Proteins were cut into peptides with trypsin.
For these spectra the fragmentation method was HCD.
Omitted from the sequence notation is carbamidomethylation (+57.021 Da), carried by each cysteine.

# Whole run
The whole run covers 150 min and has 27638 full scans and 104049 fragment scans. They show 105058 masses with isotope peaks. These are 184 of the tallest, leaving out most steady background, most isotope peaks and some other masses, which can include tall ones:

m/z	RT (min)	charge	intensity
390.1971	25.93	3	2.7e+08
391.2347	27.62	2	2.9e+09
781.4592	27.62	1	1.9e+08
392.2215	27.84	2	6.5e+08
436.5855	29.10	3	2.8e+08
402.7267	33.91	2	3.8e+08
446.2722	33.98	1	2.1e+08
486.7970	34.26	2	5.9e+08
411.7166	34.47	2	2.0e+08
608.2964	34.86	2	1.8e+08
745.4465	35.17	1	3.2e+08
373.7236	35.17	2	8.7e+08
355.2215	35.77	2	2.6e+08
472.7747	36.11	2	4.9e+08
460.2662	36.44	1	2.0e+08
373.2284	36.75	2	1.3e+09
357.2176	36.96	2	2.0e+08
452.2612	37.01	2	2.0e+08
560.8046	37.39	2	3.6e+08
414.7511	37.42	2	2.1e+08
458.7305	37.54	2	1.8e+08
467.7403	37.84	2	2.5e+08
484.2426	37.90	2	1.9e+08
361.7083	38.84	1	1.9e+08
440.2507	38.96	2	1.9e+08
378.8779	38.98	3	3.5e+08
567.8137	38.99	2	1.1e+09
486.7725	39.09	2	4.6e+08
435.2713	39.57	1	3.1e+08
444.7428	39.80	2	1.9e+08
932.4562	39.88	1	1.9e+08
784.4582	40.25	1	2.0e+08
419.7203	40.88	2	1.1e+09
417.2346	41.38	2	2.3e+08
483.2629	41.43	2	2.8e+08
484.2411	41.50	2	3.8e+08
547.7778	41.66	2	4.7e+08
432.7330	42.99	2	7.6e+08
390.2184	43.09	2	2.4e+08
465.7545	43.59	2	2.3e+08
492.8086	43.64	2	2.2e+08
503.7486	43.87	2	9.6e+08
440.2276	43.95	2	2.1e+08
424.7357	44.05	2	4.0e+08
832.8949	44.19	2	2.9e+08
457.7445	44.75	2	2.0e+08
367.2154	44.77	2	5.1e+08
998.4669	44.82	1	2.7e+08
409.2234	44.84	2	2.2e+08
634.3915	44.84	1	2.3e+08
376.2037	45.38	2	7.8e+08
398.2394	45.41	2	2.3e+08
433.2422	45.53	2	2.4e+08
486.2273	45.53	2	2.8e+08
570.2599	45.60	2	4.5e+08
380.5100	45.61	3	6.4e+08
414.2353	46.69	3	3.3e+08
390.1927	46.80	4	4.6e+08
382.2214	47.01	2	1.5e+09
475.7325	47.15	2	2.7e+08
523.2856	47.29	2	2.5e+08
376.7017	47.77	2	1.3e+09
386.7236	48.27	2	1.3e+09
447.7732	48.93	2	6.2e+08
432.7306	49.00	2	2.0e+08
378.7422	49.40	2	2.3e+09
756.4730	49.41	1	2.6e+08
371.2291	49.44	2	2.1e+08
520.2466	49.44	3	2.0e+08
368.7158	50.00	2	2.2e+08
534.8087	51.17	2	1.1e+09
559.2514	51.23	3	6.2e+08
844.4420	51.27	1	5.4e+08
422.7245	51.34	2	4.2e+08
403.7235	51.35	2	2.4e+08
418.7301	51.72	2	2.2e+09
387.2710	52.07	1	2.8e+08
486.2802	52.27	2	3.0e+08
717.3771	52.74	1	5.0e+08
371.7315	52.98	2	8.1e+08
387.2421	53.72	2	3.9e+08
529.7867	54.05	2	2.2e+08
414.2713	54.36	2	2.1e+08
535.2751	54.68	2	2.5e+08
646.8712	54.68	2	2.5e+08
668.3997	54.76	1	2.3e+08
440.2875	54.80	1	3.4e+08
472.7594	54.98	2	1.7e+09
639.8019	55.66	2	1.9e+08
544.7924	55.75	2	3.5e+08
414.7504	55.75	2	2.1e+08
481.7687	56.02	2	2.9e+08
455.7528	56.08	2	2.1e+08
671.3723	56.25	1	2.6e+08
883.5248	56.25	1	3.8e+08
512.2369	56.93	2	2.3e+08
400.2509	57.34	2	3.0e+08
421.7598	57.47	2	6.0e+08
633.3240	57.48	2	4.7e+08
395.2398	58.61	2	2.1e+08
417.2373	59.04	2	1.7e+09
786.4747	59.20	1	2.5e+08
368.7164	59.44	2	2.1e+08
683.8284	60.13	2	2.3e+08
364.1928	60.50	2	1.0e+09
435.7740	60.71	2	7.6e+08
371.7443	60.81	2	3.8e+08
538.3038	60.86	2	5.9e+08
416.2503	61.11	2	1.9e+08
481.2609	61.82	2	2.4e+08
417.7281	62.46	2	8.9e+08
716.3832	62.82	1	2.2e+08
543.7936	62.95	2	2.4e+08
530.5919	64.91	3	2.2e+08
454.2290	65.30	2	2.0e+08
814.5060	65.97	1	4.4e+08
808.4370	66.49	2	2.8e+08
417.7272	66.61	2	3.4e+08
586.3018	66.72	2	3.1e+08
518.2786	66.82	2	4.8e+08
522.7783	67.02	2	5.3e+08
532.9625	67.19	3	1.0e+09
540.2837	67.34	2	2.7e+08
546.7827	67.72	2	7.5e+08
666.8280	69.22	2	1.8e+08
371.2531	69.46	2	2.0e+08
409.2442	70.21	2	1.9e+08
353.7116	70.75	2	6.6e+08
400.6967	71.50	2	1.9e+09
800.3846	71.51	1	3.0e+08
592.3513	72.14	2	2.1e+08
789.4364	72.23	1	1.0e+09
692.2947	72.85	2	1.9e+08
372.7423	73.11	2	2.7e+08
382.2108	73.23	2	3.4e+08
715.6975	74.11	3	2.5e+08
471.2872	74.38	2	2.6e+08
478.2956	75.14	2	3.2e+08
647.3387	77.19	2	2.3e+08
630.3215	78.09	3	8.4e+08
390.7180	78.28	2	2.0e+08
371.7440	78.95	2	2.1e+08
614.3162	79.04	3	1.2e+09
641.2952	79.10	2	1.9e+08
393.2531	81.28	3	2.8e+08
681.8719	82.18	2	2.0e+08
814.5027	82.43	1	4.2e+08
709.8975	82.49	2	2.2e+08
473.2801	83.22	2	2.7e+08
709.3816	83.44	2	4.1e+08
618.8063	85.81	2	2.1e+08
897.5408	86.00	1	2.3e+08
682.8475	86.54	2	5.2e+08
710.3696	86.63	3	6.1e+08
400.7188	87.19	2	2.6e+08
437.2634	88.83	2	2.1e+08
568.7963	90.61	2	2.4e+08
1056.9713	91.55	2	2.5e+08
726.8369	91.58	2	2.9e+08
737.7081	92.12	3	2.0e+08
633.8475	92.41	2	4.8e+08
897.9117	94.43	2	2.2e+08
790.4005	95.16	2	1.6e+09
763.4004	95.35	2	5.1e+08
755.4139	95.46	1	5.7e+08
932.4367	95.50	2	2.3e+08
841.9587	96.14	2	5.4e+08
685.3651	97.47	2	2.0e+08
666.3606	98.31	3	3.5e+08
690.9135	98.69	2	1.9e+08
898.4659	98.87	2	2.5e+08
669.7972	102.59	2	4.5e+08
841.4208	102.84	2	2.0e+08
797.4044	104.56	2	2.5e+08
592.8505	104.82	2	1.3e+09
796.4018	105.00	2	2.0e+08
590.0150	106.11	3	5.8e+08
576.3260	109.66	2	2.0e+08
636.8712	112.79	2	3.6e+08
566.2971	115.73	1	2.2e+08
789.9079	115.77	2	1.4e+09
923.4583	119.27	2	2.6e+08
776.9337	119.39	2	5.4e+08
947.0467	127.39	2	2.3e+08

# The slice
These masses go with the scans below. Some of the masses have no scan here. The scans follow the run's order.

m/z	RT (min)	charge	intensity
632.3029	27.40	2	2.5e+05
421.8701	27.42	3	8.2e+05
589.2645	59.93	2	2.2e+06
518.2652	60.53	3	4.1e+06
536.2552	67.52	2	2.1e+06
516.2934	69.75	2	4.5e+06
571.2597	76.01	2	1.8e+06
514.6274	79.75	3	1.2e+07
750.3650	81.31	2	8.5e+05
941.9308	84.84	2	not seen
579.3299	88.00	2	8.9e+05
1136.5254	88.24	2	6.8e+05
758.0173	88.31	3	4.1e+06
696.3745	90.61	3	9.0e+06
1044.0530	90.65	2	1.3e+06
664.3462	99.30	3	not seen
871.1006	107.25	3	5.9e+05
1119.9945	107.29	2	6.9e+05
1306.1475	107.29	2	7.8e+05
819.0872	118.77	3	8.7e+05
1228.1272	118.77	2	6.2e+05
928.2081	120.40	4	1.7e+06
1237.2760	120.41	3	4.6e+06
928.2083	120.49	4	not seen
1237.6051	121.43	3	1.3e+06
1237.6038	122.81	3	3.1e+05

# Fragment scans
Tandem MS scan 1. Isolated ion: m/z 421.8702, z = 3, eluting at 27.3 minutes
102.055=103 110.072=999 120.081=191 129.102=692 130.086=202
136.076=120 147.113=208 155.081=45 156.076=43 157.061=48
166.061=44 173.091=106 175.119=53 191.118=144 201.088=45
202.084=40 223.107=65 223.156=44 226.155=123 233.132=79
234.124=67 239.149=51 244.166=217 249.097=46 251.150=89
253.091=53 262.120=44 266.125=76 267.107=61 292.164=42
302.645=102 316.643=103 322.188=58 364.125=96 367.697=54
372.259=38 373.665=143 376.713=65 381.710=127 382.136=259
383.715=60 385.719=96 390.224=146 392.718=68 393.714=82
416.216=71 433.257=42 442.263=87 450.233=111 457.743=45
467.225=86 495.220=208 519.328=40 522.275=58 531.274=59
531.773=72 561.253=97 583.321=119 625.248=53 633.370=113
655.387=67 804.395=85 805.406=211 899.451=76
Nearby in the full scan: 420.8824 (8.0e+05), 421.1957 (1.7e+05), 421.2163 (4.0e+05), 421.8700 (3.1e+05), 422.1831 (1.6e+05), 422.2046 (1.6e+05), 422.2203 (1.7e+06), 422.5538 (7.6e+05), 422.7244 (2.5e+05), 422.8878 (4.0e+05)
Annotation: 147.113 [y1]; 442.263 [y4]; 655.387 [y6]; 392.718 [y7^2]; 899.451 [y8]; 450.233 [y8^2]; 531.773 [y9^2]; 202.084 [b2]; 129.102 [y1-H2O]; 130.086 [y1-NH3]; 383.715 [y7-H2O^2]; 102.055 [imm. E]; 136.076 [imm. Y]
Likeliest peptide: NSYDEGRPPTK, 98%
Looks chimeric with: HEDIHNFKPK (3+), giving 244.166 [y2]; 267.107 [b2]; 372.259 [y3]; 382.136 [b3]; 495.220 [b4]; 519.328 [y4]; 633.370 [y5]

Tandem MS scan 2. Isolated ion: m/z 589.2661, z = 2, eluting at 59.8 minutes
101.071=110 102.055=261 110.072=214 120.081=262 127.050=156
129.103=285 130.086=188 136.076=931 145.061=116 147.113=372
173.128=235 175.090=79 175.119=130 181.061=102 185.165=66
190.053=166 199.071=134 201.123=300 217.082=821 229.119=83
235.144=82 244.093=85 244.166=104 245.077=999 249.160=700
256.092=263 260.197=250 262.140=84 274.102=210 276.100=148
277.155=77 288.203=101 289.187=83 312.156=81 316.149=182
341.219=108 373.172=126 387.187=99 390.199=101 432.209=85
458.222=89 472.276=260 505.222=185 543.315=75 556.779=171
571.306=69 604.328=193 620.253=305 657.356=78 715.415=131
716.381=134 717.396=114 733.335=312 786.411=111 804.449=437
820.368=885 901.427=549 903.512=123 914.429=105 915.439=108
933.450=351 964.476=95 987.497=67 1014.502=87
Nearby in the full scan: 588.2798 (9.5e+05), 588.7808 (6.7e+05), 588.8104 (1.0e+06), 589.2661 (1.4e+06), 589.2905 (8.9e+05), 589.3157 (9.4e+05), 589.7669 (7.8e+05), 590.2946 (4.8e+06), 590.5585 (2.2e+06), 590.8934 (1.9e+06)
Annotation: 147.113 [y1]; 262.140 [y2]; 390.199 [y3]; 505.222 [y4]; 620.253 [y5]; 733.335 [y6]; 820.368 [y7]; 933.450 [y8]; 245.077 [b2]; 129.103 [y1-H2O]; 130.086 [y1-NH3]; 373.172 [y3-NH3]; 915.439 [y8-H2O]; 458.222 [y8-H2O^2]; 217.082 [a2]; 316.149 [SLD internal]; 101.071 [imm. Q]; 102.055 [imm. E]
Likeliest peptide: DELSLDDQDK, 99%

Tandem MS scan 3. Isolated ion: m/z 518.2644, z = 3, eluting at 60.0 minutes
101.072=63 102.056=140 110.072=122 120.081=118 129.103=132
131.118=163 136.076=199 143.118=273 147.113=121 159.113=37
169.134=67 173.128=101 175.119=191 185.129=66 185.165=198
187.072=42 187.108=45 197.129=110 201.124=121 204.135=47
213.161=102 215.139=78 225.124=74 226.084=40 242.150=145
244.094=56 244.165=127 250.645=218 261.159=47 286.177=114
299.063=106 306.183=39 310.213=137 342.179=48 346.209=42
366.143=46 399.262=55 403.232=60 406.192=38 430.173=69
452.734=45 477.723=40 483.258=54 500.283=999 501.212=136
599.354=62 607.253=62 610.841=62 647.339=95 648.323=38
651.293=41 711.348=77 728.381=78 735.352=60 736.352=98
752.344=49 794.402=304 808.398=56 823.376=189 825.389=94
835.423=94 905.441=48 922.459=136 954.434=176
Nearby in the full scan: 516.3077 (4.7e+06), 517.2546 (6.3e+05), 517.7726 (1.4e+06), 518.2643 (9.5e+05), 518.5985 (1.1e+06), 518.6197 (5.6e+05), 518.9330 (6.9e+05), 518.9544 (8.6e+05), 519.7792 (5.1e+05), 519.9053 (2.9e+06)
Annotation: 175.119 [y1]; 403.232 [y3]; 500.283 [y4]; 250.645 [y4^2]; 599.354 [y5]; 430.173 [b3]; 501.212 [b4]; 711.348 [b6]; 825.389 [b7]; 954.434 [b8]; 477.723 [b8^2]; 483.258 [y4-NH3]; 102.056 [imm. E]; 110.072 [imm. H]; 136.076 [imm. Y]
Likeliest peptide: YEHAPLNEVPVER, 99%

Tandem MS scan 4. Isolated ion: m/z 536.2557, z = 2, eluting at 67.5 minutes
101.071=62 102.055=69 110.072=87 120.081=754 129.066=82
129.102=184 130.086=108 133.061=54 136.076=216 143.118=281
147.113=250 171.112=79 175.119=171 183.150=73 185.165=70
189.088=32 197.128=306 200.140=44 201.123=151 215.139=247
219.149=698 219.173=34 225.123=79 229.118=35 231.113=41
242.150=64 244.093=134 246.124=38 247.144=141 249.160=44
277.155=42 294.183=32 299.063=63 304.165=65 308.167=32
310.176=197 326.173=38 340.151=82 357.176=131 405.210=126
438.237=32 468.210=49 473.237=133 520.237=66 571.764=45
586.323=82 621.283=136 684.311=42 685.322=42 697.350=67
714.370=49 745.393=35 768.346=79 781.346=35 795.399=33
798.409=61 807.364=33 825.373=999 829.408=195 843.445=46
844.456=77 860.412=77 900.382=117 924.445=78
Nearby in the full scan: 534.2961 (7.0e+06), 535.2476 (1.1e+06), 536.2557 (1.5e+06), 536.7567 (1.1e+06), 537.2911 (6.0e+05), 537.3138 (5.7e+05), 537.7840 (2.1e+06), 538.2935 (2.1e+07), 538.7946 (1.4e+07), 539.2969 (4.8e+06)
Annotation: 175.119 [y1]; 405.210 [y3]; 520.237 [y4]; 621.283 [y5]; 825.373 [y7]; 924.445 [y8]; 247.144 [b2]; 304.165 [b3]; 768.346 [b7]; 807.364 [y7-H2O]; 219.149 [a2]; 102.055 [imm. E]; 120.081 [imm. F]
Likeliest peptide: FVGFTDTER, 99%

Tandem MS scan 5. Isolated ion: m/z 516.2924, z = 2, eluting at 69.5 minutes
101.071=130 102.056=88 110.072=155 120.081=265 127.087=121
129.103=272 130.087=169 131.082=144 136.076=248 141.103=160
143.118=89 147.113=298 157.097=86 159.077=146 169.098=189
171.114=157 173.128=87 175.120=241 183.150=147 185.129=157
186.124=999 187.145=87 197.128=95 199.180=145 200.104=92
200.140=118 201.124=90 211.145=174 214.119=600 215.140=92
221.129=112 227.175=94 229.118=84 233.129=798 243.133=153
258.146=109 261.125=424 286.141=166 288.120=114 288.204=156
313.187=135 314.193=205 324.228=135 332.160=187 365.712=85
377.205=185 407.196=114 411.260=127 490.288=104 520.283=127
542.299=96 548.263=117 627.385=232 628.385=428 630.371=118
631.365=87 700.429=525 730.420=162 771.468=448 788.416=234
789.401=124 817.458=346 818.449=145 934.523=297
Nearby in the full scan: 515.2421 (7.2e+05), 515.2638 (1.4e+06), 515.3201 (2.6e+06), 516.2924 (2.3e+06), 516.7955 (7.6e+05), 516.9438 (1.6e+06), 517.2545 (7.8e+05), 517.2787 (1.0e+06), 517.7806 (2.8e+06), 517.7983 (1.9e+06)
Annotation: 147.113 [y1]; 377.205 [y3]; 490.288 [y4]; 700.429 [y6]; 771.468 [y7]; 934.523 [y8]; 261.125 [b2]; 332.160 [b3]; 542.299 [b5]; 129.103 [y1-H2O]; 130.087 [y1-NH3]; 258.146 [y2-H2O]; 233.129 [a2]; 324.228 [PLL internal]; 102.056 [imm. E]; 136.076 [imm. Y]
Likeliest peptide: PYAPLLTEK, 99%

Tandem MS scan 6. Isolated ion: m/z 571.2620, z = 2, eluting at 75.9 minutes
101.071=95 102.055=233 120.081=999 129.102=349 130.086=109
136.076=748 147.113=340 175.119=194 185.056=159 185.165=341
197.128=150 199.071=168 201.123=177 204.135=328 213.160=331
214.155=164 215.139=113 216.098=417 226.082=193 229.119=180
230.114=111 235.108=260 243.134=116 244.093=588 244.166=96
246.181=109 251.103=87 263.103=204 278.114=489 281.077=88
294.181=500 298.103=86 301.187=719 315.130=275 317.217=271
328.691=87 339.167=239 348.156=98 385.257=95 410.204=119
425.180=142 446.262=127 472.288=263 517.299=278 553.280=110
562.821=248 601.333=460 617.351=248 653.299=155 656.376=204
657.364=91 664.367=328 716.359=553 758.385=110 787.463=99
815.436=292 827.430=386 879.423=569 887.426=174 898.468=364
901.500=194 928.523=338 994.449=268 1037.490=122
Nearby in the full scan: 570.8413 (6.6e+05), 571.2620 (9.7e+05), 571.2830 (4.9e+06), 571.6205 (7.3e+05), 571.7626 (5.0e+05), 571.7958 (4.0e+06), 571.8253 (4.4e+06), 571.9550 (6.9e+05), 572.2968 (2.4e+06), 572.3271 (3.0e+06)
Annotation: 175.119 [y1]; 385.257 [y3]; 472.288 [y4]; 601.333 [y5]; 716.359 [y6]; 879.423 [y7]; 994.449 [y8]; 263.103 [b2]; 235.108 [a2]; 102.055 [imm. E]; 120.081 [imm. F]; 136.076 [imm. Y]
Likeliest peptide: FDYDESPLR, 99%

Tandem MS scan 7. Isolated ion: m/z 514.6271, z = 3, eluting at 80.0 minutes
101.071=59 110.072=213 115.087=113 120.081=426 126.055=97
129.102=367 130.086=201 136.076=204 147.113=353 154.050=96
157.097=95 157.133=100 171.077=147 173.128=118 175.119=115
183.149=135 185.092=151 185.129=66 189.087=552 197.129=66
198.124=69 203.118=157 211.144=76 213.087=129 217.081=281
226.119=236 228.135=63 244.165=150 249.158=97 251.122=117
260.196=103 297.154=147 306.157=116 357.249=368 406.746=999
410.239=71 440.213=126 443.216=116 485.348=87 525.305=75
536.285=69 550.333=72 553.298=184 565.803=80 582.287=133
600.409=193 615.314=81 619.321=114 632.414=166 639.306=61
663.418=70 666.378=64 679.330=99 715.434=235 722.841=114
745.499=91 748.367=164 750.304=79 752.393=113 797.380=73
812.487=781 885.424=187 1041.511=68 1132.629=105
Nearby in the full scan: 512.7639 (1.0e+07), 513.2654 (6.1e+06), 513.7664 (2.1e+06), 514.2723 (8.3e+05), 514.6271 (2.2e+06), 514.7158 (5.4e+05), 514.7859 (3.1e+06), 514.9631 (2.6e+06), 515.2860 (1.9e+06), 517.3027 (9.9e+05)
Annotation: 147.113 [y1]; 260.196 [y2]; 357.249 [y3]; 485.348 [y4]; 632.414 [y5]; 745.499 [y6]; 1132.629 [y10]; 226.119 [b2]; 297.154 [b3]; 410.239 [b4]; 582.287 [b6]; 797.380 [b8]; 129.102 [y1-H2O]; 130.086 [y1-NH3]; 198.124 [a2]; 101.071 [imm. Q]; 120.081 [imm. F]
Likeliest peptide: PQALGDTNLFKPIK, 99%

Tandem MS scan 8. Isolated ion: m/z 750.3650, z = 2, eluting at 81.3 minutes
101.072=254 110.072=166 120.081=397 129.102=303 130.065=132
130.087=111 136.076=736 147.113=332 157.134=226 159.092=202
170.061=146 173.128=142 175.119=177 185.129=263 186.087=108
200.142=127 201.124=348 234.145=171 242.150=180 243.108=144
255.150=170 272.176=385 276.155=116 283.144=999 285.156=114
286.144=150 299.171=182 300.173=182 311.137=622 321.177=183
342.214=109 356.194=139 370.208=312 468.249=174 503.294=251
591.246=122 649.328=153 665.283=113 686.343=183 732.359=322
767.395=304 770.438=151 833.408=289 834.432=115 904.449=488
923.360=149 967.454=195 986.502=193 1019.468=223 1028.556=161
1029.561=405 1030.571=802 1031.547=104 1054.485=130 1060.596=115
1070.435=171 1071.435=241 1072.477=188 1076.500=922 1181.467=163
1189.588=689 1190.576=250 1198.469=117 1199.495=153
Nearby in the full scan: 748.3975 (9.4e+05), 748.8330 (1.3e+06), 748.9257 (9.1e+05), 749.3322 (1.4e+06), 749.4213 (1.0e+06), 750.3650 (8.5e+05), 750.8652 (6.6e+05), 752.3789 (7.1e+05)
Annotation: 175.119 [y1]; 503.294 [y4]; 732.359 [y6]; 833.408 [y7]; 904.449 [y8]; 1019.468 [y9]; 1076.500 [y10]; 1189.588 [y11]; 311.137 [b2]; 283.144 [a2]; 101.072 [imm. Q]; 120.081 [imm. F]; 136.076 [imm. Y]
Likeliest peptide: YFLGDATNDSLQR, 99%

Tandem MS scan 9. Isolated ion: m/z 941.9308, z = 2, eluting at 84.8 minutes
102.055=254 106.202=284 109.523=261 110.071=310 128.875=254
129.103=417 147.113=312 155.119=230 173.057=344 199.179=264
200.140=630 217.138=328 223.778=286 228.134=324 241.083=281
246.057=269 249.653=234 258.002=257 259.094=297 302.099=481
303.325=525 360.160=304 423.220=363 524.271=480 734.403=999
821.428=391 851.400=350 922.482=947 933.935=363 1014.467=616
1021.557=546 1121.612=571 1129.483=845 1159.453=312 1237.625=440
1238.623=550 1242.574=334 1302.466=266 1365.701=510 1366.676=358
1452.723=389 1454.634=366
Annotation: 147.113 [y1]; 423.220 [y3]; 524.271 [y4]; 734.403 [y6]; 821.428 [y7]; 922.482 [y8]; 1021.557 [y9]; 1237.625 [y11]; 1365.701 [y13]; 1452.723 [y14]; 173.057 [b2]; 302.099 [b3]; 129.103 [y1-H2O]; 102.055 [imm. E]; 1238.623 [y11 M+1]
Likeliest peptide: GDEESGADTVTSPITFEK, 99%

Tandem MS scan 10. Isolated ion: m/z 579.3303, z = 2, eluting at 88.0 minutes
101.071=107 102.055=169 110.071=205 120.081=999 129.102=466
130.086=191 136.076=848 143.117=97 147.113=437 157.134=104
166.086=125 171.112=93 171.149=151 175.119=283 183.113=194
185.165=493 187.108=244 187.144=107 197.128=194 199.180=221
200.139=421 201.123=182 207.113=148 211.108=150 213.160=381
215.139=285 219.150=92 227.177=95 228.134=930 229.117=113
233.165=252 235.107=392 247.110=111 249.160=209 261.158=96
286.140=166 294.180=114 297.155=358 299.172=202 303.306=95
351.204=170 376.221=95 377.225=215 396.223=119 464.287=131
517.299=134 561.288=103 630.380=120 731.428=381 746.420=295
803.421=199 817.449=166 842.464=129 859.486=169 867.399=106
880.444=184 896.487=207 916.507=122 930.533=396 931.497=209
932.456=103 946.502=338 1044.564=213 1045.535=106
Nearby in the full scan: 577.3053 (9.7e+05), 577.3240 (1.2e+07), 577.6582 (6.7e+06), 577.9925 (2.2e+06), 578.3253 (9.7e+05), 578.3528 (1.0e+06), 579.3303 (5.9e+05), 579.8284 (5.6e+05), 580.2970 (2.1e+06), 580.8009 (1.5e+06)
Annotation: 147.113 [y1]; 517.299 [y5]; 630.380 [y6]; 731.428 [y7]; 859.486 [y8]; 930.533 [y9]; 1044.564 [y10]; 228.134 [b2]; 299.172 [b3]; 129.102 [y1-H2O]; 130.086 [y1-NH3]; 842.464 [y8-NH3]; 211.108 [b2-NH3]; 880.444 [b9-H2O]; 200.139 [a2]; 101.071 [imm. Q]
Likeliest peptide: LNAQTLADALK, 99%

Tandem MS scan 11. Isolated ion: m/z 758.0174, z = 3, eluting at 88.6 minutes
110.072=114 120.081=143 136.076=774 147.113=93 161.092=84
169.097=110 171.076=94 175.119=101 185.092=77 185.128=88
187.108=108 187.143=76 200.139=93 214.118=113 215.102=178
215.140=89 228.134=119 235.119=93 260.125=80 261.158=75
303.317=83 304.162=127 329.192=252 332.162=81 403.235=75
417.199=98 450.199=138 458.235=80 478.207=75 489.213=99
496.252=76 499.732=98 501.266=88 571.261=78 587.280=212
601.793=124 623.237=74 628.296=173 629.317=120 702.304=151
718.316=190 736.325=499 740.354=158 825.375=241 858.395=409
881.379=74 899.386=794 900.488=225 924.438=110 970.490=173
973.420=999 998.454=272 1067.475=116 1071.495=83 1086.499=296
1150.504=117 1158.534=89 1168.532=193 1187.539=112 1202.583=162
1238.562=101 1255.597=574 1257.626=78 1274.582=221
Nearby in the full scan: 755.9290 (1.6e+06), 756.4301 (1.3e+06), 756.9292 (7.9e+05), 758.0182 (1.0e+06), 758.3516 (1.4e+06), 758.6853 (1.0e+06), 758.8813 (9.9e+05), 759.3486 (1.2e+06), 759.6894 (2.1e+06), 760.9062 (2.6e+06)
Annotation: 175.119 [y1]; 329.192 [y3]; 458.235 [y4]; 587.280 [y5]; 702.304 [y6]; 858.395 [y8]; 973.420 [y9]; 1086.499 [y10]; 1187.539 [y11]; 1274.582 [y12]; 235.119 [b2]; 623.237 [b6]; 736.325 [b7]; 899.386 [b8]; 450.199 [b8^2]; 998.454 [b9]; 499.732 [b9^2]; 478.207 [y9-H2O^2]; 718.316 [b7-H2O]; 881.379 [b8-H2O]; 1067.475 [b10-H2O]; 1168.532 [b11-H2O]; 169.097 [VS-H2O internal]; 187.108 [VS internal]; 187.143 [TI-CO internal]; 215.102 [DV internal]; 215.140 [TI internal]; 417.199 [STID internal]; 110.072 [imm. H]; 136.076 [imm. Y]
Likeliest peptide: HPDADSLYVSTIDVGDEEGPR, 99%

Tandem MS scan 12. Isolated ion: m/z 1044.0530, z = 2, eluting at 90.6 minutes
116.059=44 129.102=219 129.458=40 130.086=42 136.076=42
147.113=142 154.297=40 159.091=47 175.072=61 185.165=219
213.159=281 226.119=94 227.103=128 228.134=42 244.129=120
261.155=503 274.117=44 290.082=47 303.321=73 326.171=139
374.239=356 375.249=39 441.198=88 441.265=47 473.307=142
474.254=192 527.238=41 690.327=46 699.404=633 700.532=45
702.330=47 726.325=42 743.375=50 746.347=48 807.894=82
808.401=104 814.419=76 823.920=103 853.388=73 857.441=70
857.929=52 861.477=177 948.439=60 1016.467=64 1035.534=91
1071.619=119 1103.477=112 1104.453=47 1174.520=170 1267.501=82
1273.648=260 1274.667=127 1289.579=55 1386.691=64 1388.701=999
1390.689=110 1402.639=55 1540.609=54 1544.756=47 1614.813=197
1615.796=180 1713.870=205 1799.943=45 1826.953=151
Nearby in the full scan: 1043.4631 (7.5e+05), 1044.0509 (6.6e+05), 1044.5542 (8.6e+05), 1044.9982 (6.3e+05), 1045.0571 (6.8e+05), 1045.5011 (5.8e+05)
Annotation: 147.113 [y1]; 261.155 [y2]; 374.239 [y3]; 473.307 [y4]; 699.404 [y6]; 814.419 [y7]; 823.920 [y14^2]; 213.159 [b2]; 441.265 [b4]; 861.477 [b7]; 1071.619 [b9]; 1388.701 [b12]; 743.375 [b13^2]; 1614.813 [b14]; 807.894 [b14^2]; 1713.870 [b15]; 857.441 [b15^2]; 1826.953 [b16]; 129.102 [y1-H2O]; 130.086 [y1-NH3]; 244.129 [y2-NH3]; 185.165 [a2]; 1035.534 [parent-NH3^2]; 227.103 [PE internal]; 228.134 [IN internal]; 326.171 [PEV internal]; 441.198 [DPEV internal]; 136.076 [imm. Y]; 808.401 [b14^2 M+1]
Likeliest peptide: VLLDYTRPISDDPEVINK, 99%

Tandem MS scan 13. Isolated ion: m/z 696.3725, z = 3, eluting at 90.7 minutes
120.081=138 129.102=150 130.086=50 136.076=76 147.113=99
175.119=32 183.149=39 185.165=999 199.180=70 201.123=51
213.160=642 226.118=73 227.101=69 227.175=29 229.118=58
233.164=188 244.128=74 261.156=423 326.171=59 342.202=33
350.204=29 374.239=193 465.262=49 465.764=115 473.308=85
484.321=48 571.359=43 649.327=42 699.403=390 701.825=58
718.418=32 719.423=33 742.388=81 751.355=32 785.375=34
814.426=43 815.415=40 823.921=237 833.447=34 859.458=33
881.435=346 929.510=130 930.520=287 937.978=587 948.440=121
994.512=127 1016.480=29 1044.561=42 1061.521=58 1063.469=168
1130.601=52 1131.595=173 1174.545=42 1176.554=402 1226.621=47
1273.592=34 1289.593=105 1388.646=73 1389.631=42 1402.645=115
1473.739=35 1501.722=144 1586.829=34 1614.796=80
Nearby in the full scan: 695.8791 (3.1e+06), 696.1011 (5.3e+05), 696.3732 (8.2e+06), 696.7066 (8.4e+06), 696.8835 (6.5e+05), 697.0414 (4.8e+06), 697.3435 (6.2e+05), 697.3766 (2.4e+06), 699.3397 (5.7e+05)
The same neutral mass as scan 12, in a different charge state and at about the same time. Shared peaks include that scan's b14, y1, y2, y3, y4, y6, y7 and y14^2.
Annotation: 147.113 [y1]; 261.156 [y2]; 374.239 [y3]; 473.308 [y4]; 699.403 [y6]; 350.204 [y6^2]; 814.426 [y7]; 1016.480 [y9]; 1226.621 [y11]; 742.388 [y13^2]; 823.921 [y14^2]; 881.435 [y15^2]; 937.978 [y16^2]; 994.512 [y17^2]; 213.160 [b2]; 1614.796 [b14]; 129.102 [y1-H2O]; 130.086 [y1-NH3]; 244.128 [y2-NH3]; 815.415 [y14-NH3^2]; 185.165 [a2]; 199.180 [LL-CO internal]; 201.123 [IS internal]; 227.101 [PE internal]; 227.175 [LL internal]; 229.118 [LD internal]; 326.171 [PEV internal]; 342.202 [LLD internal]; 136.076 [imm. Y]
Likeliest peptide: VLLDYTRPISDDPEVINK, 99%

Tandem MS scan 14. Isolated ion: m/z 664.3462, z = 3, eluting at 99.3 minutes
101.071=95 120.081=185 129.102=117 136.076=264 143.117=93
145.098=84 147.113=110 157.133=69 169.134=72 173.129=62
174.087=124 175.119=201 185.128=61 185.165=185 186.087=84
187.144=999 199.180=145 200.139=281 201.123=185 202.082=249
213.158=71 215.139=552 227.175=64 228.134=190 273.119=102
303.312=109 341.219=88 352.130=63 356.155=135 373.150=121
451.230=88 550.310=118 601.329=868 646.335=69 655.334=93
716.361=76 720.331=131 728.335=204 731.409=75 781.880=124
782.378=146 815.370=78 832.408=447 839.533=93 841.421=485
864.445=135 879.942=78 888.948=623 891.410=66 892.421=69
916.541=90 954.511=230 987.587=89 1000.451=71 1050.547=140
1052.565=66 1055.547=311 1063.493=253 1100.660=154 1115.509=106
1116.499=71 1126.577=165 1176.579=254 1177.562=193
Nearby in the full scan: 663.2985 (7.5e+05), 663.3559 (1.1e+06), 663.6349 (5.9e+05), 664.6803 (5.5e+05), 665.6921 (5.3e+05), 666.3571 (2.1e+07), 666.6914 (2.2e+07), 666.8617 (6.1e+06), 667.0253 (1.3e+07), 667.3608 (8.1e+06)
Annotation: 175.119 [y1]; 601.329 [y5]; 716.361 [y6]; 781.880 [y13^2]; 832.408 [y14^2]; 888.948 [y15^2]; 215.139 [b2]; 879.942 [y15-H2O^2]; 187.144 [a2]; 120.081 [imm. F]; 782.378 [y13^2 M+1]
Likeliest peptide: TLLTMERPVSFDPESIR, 90%

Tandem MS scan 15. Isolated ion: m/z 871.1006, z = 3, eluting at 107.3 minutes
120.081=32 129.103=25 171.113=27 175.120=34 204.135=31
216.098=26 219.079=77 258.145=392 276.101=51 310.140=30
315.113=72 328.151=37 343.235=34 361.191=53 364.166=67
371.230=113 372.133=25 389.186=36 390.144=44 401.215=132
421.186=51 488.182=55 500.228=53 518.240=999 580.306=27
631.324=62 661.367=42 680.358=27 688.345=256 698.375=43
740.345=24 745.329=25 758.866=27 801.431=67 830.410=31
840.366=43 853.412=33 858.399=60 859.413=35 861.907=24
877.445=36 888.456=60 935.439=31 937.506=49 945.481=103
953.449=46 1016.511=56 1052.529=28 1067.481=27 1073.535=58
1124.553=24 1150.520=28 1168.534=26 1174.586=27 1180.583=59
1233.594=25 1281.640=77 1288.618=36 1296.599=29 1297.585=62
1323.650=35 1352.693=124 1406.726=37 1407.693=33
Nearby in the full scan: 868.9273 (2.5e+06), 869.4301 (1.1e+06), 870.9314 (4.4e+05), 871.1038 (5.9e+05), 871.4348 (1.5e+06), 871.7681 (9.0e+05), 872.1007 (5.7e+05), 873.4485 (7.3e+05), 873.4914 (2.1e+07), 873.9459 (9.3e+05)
Annotation: 204.135 [y2]; 364.166 [y3]; 421.186 [y4]; 518.240 [y5]; 631.324 [y6]; 688.345 [y7]; 801.431 [y8]; 401.215 [y8^2]; 888.456 [y9]; 945.481 [y10]; 1016.511 [y11]; 1073.535 [y12]; 1174.586 [y13]; 1288.618 [y14]; 877.445 [y19^2]; 258.145 [b3]; 371.230 [b4]; 698.375 [b7]; 858.399 [b8]; 1323.650 [b13]; 129.103 [y1-H2O]; 680.358 [b7-H2O]; 343.235 [a4]; 830.410 [a8]; 171.113 [GI internal]; 216.098 [NT internal]; 310.140 [PTE-H2O internal]; 315.113 [CPG internal]; 328.151 [PTE internal]; 372.133 [PGCG internal]; 488.182 [PTEC internal]; 580.306 [PGPTLN internal]
Likeliest peptide: SGILPTECPGPTLNTGAGSIGIPGCGK, 99%

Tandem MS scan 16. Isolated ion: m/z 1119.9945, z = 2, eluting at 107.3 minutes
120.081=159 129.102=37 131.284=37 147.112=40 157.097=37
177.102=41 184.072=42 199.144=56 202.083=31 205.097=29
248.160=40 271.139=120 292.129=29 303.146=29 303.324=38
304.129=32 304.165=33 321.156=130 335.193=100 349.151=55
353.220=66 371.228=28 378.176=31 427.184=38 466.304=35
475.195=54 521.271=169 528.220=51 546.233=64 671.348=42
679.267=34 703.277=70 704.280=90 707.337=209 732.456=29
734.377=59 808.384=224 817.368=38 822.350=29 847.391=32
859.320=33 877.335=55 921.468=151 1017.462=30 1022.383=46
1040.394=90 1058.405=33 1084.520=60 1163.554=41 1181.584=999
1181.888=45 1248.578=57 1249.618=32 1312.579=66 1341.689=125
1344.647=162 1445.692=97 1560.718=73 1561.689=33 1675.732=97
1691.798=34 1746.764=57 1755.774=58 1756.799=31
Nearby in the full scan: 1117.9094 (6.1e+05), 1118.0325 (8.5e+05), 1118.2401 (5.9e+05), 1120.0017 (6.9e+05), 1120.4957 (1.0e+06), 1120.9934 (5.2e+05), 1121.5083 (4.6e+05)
Annotation: 147.112 [y1]; 248.160 [y2]; 335.193 [y3]; 521.271 [y4]; 707.337 [y6]; 808.384 [y7]; 921.468 [y8]; 1084.520 [y9]; 1181.584 [y10]; 1344.647 [y11]; 1445.692 [y12]; 1560.718 [y13]; 1675.732 [y14]; 202.083 [b3]; 349.151 [b4]; 679.267 [b8]; 1058.405 [b11]; 129.102 [y1-H2O]; 184.072 [b3-H2O]; 475.195 [b6-H2O]; 546.233 [b7-H2O]; 877.335 [b10-H2O]; 1040.394 [b11-H2O]; 321.156 [a4]; 177.102 [GF-CO internal]; 205.097 [GF internal]; 292.129 [SGF internal]; 120.081 [imm. F]
Likeliest peptide: GSGFGSADDTYPYLTGEWSTK, 99%

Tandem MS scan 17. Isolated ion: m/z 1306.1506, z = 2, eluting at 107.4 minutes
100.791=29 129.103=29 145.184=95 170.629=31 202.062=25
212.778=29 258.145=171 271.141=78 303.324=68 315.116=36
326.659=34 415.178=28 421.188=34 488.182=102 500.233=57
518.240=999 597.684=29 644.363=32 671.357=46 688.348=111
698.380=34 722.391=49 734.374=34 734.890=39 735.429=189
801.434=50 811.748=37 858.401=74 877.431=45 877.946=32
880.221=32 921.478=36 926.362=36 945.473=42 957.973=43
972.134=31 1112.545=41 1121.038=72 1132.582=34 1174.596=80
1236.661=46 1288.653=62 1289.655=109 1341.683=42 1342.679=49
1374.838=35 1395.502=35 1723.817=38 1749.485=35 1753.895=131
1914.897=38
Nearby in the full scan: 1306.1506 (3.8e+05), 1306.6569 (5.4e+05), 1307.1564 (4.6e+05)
The same neutral mass as scan 15, at another charge and at about the same time. The peaks in common include scan 15's b8, y4, y5, y7, y8, y10, y13 and y19^2.
Annotation: 421.188 [y4]; 518.240 [y5]; 688.348 [y7]; 801.434 [y8]; 945.473 [y10]; 1174.596 [y13]; 1288.653 [y14]; 1753.895 [y19]; 877.431 [y19^2]; 1121.038 [y23^2]; 258.145 [b3]; 698.380 [b7]; 858.401 [b8]; 1723.817 [b18]; 129.103 [y1-H2O]; 315.116 [CPG internal]; 488.182 [PTEC internal]
Likeliest peptide: SGILPTECPGPTLNTGAGSIGIPGCGK, 90%

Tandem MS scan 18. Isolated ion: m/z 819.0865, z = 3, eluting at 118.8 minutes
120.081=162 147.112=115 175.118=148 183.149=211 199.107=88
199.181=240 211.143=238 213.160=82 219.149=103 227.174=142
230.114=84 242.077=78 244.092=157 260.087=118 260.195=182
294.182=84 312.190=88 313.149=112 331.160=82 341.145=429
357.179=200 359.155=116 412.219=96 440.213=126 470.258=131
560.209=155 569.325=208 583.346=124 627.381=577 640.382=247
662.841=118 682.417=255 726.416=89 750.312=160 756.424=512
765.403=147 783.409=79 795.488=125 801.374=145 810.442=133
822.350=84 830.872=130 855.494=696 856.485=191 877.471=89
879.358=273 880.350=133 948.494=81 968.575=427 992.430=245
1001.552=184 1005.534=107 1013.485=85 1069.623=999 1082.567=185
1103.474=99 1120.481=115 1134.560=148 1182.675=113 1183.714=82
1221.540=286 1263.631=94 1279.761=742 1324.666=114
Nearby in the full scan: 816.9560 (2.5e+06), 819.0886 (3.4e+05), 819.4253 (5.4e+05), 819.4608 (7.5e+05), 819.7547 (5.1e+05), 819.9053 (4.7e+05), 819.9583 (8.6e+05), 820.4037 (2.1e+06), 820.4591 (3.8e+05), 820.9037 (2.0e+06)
Annotation: 147.112 [y1]; 750.312 [y6]; 879.358 [y7]; 992.430 [y8]; 1120.481 [y9]; 1221.540 [y10]; 830.872 [y14^2]; 227.174 [b2]; 470.258 [b4]; 583.346 [b5]; 682.417 [b6]; 795.488 [b7]; 1103.474 [y9-NH3]; 822.350 [y14-NH3^2]; 199.181 [a2]
Likeliest peptide: LINELVIPENVTQLEEDETEK, 99%

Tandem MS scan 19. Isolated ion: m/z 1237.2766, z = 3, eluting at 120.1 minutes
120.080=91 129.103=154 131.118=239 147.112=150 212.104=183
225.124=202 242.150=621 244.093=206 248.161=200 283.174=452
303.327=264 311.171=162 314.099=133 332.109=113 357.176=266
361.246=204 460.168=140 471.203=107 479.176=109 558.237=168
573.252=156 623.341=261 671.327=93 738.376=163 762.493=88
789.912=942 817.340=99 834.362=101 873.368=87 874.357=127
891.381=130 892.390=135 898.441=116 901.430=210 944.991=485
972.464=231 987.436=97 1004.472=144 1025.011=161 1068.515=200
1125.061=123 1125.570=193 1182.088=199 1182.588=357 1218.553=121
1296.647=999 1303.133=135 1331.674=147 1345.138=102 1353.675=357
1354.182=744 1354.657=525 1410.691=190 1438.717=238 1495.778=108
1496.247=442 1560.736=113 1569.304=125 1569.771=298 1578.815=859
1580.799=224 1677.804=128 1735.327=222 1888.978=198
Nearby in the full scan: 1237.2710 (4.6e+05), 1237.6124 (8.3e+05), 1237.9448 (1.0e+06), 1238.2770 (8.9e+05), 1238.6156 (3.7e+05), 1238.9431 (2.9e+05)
Annotation: 147.112 [y1]; 248.161 [y2]; 361.246 [y3]; 623.341 [y5]; 738.376 [y6]; 901.430 [y7]; 972.464 [y8]; 1296.647 [y11]; 1578.815 [y14]; 789.912 [y14^2]; 1888.978 [y17]; 944.991 [y17^2]; 1025.011 [y18^2]; 1068.515 [y19^2]; 1125.061 [y20^2]; 1182.088 [y21^2]; 1303.133 [y23^2]; 1353.675 [y24^2]; 1438.717 [y26^2]; 1569.304 [y28^2]; 242.150 [b2]; 357.176 [b3]; 573.252 [b5]; 834.362 [b7]; 891.381 [b8]; 1004.472 [b9]; 129.103 [y1-H2O]; 225.124 [b2-NH3]; 817.340 [b7-NH3]; 873.368 [b8-H2O]; 874.357 [b8-NH3]; 987.436 [b9-NH3]; 212.104 [PN internal]; 244.093 [QD internal]; 283.174 [PGK internal]; 311.171 [PNV internal]; 314.099 [DSE-H2O internal]; 332.109 [DSE internal]; 460.168 [QDSE internal]; 471.203 [CPNV internal]; 479.176 [DSEF internal]; 120.080 [imm. F]; 892.390 [b8 M+1]; 1125.570 [y20^2 M+1]; 1182.588 [y21^2 M+1]; 1354.182 [y24^2 M+1]
Likeliest peptide: IQDSEFNGITELNLSCPNVPGKPQVAYDFDLTK, 99%

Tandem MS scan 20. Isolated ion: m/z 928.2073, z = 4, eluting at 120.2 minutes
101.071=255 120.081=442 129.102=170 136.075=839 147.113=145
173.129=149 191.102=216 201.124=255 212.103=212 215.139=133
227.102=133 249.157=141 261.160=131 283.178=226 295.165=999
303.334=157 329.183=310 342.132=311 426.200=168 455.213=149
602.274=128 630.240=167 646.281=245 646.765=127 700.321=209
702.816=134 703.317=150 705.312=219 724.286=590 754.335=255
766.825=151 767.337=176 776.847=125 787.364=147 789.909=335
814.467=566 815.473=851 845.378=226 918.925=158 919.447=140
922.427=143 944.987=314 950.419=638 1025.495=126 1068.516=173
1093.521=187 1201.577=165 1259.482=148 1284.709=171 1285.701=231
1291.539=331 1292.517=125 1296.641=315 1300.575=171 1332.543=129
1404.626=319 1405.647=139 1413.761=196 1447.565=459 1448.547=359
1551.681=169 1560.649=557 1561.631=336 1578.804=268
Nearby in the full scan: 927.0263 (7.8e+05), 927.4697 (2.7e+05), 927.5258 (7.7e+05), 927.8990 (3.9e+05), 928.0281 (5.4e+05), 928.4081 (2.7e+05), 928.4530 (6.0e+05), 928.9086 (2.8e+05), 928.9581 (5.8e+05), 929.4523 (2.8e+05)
Same neutral mass as scan 19, in a different charge state and at about the same time. The peaks in common include that scan's y1, y11, y14, y14^2, y17^2 and y19^2.
Annotation: 147.113 [y1]; 1296.641 [y11]; 1578.804 [y14]; 789.909 [y14^2]; 944.987 [y17^2]; 1068.516 [y19^2]; 129.102 [y1-H2O]; 426.200 [b4-H2O]; 329.183 [a3]; 101.071 [imm. Q]; 120.081 [imm. F]; 136.075 [imm. Y]
Likeliest peptide: IQDSEFNGITELNLSCPNVPGKPQVAYDFDLTK, 60%

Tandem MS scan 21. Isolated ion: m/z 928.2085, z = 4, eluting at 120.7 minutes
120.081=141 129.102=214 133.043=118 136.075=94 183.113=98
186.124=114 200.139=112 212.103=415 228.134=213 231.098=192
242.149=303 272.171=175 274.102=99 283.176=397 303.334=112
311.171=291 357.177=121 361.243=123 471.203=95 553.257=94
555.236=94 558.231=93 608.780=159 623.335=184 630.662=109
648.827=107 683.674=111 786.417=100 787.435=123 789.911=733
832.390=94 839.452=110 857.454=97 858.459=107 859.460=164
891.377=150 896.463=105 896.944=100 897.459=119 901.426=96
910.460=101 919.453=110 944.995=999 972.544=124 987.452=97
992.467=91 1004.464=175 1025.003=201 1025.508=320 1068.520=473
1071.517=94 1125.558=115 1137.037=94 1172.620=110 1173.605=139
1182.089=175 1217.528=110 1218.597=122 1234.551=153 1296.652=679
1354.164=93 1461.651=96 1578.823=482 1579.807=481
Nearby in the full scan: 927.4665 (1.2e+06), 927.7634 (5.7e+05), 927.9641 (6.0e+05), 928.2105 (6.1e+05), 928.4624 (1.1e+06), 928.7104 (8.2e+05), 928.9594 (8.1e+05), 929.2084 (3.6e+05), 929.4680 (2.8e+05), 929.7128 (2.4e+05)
Same neutral mass as scan 19, at another charge. The peaks in common include scan 19's y7, y11, y14, y14^2, y17^2, y18^2, y19^2 and y21^2.
Annotation: 361.243 [y3]; 623.335 [y5]; 901.426 [y7]; 1071.517 [y9]; 1296.652 [y11]; 648.827 [y11^2]; 1578.823 [y14]; 789.911 [y14^2]; 839.452 [y15^2]; 896.463 [y16^2]; 944.995 [y17^2]; 1025.003 [y18^2]; 683.674 [y18^3]; 1068.520 [y19^2]; 1182.089 [y21^2]; 242.149 [b2]; 357.177 [b3]; 891.377 [b8]; 1004.464 [b9]; 1234.551 [b11]; 129.102 [y1-H2O]; 555.236 [b5-H2O]; 987.452 [b9-NH3]; 1217.528 [b11-NH3]; 186.124 [GK internal]; 200.139 [LN-CO internal]; 212.103 [PN internal]; 228.134 [LN internal]; 231.098 [TE internal]; 283.176 [PGK internal]; 311.171 [PNV internal]; 471.203 [CPNV internal]; 120.081 [imm. F]; 133.043 [imm. C(cam)]; 136.075 [imm. Y]; 1025.508 [y18^2 M+1]
Likeliest peptide: IQDSEFNGITELNLSCPNVPGKPQVAYDFDLTK, 99%

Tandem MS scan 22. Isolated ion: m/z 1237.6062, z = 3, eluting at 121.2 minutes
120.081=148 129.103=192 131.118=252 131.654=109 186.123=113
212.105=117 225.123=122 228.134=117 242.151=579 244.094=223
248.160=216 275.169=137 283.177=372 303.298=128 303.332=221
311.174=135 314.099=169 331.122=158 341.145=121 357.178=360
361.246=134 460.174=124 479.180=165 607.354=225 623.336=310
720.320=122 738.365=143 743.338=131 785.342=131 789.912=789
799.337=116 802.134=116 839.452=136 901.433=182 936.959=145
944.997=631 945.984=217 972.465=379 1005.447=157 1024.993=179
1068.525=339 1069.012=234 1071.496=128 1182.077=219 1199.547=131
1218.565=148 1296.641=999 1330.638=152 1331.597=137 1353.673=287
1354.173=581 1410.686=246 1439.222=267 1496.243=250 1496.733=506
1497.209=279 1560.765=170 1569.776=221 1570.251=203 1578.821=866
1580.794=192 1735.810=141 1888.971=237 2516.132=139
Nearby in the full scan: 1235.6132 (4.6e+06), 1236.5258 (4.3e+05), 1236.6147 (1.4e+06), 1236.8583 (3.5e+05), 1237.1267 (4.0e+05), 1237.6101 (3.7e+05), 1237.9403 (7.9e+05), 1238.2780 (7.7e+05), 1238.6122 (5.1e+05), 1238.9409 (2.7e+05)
Compared with scan 19, this peptide measures about 0.99 Da heavier. Shared peaks include scan 19's y14, y14^2, y17, y17^2, y18^2, y19^2, y21^2 and y24^2. Moved by the same mass, divided by the ion's charge: that scan's b9 to 1005.447, y28^2 to 1569.776.
Annotation: 248.160 [y2]; 361.246 [y3]; 623.336 [y5]; 738.365 [y6]; 901.433 [y7]; 972.465 [y8]; 1296.641 [y11]; 1578.821 [y14]; 789.912 [y14^2]; 839.452 [y15^2]; 1888.971 [y17]; 944.997 [y17^2]; 1024.993 [y18^2]; 1068.525 [y19^2]; 1182.077 [y21^2]; 1353.673 [y24^2]; 1496.243 [y27^2]; 1569.776 [y28^2]; 242.151 [b2]; 357.178 [b3]; 720.320 [b6]; 1005.447 [b9]; 129.103 [y1-H2O]; 1560.765 [y28-H2O^2]; 225.123 [b2-NH3]; 1330.638 [b12-H2O]; 1331.597 [b12-NH3]; 1199.547 [b22-NH3^2]; 186.123 [GK internal]; 212.105 [PN internal]; 228.134 [LN internal]; 244.094 [QD internal]; 283.177 [PGK internal]; 311.174 [PNV internal]; 331.122 [QDS internal]; 479.180 [DSEF internal]; 607.354 [PGKPQV internal]; 120.081 [imm. F]; 1354.173 [y24^2 M+1]; 1496.733 [y27^2 M+1]
Likeliest peptide: IQDSEFN(+0.98)GITELNLSCPNVPGKPQVAYDFDLTK, 80%; else IQDSEFNGITELN(+0.98)LSCPNVPGKPQVAYDFDLTK, 5%
The site of the modification is ambiguous.

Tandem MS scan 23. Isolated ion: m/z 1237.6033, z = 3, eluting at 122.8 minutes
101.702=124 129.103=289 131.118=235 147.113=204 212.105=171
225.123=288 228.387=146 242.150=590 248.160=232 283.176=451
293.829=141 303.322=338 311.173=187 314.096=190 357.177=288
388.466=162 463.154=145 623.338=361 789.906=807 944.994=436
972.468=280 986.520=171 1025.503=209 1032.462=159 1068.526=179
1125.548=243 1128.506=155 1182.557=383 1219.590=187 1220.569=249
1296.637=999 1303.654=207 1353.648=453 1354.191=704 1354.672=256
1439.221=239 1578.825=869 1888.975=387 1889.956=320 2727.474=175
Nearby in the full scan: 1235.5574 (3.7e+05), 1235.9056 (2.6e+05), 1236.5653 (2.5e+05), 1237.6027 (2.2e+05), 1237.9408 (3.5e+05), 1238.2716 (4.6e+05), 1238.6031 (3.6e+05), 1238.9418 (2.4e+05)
Compared with scan 19, the neutral mass is about 0.98 Da heavier. Shared peaks include scan 19's y5, y8, y11, y14, y14^2, y17, y17^2 and y19^2. Shifted by that mass, divided by the ion's charge: scan 19's y26^2 to 1439.221.
Annotation: 147.113 [y1]; 248.160 [y2]; 623.338 [y5]; 972.468 [y8]; 1296.637 [y11]; 1578.825 [y14]; 789.906 [y14^2]; 1888.975 [y17]; 944.994 [y17^2]; 1068.526 [y19^2]; 1303.654 [y23^2]; 1439.221 [y26^2]; 242.150 [b2]; 357.177 [b3]; 129.103 [y1-H2O]; 225.123 [b2-NH3]; 212.105 [PN internal]; 283.176 [PGK internal]; 311.173 [PNV internal]
Likeliest peptide: IQDSEFNGITELN(+0.98)LSCPNVPGKPQVAYDFDLTK, 75%; else IQDSEFN(+0.98)GITELNLSCPNVPGKPQVAYDFDLTK, 5%
The site of the modification is ambiguous.

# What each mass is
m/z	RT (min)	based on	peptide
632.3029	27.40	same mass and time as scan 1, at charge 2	NSYDEGRPPTK
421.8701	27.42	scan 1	NSYDEGRPPTK
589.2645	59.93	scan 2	DELSLDDQDK
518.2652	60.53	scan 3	YEHAPLNEVPVER
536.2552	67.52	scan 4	FVGFTDTER
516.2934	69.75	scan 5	PYAPLLTEK
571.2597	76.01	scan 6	FDYDESPLR
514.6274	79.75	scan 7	PQALGDTNLFKPIK
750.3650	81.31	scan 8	YFLGDATNDSLQR
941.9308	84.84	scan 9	GDEESGADTVTSPITFEK
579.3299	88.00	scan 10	LNAQTLADALK
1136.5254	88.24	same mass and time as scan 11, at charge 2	HPDADSLYVSTIDVGDEEGPR
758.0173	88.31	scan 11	HPDADSLYVSTIDVGDEEGPR
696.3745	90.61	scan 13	VLLDYTRPISDDPEVINK
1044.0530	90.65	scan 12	VLLDYTRPISDDPEVINK
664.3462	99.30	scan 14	TLLTMERPVSFDPESIR
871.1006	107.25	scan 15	SGILPTECPGPTLNTGAGSIGIPGCGK
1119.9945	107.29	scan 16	GSGFGSADDTYPYLTGEWSTK
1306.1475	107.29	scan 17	SGILPTECPGPTLNTGAGSIGIPGCGK
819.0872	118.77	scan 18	LINELVIPENVTQLEEDETEK
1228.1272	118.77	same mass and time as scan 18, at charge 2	LINELVIPENVTQLEEDETEK
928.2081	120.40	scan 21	IQDSEFNGITELNLSCPNVPGKPQVAYDFDLTK
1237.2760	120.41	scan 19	IQDSEFNGITELNLSCPNVPGKPQVAYDFDLTK
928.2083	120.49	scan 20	IQDSEFNGITELNLSCPNVPGKPQVAYDFDLTK (uncertain)
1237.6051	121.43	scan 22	IQDSEFN(+0.98)GITELNLSCPNVPGKPQVAYDFDLTK (site uncertain)
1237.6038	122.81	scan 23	IQDSEFNGITELN(+0.98)LSCPNVPGKPQVAYDFDLTK (uncertain)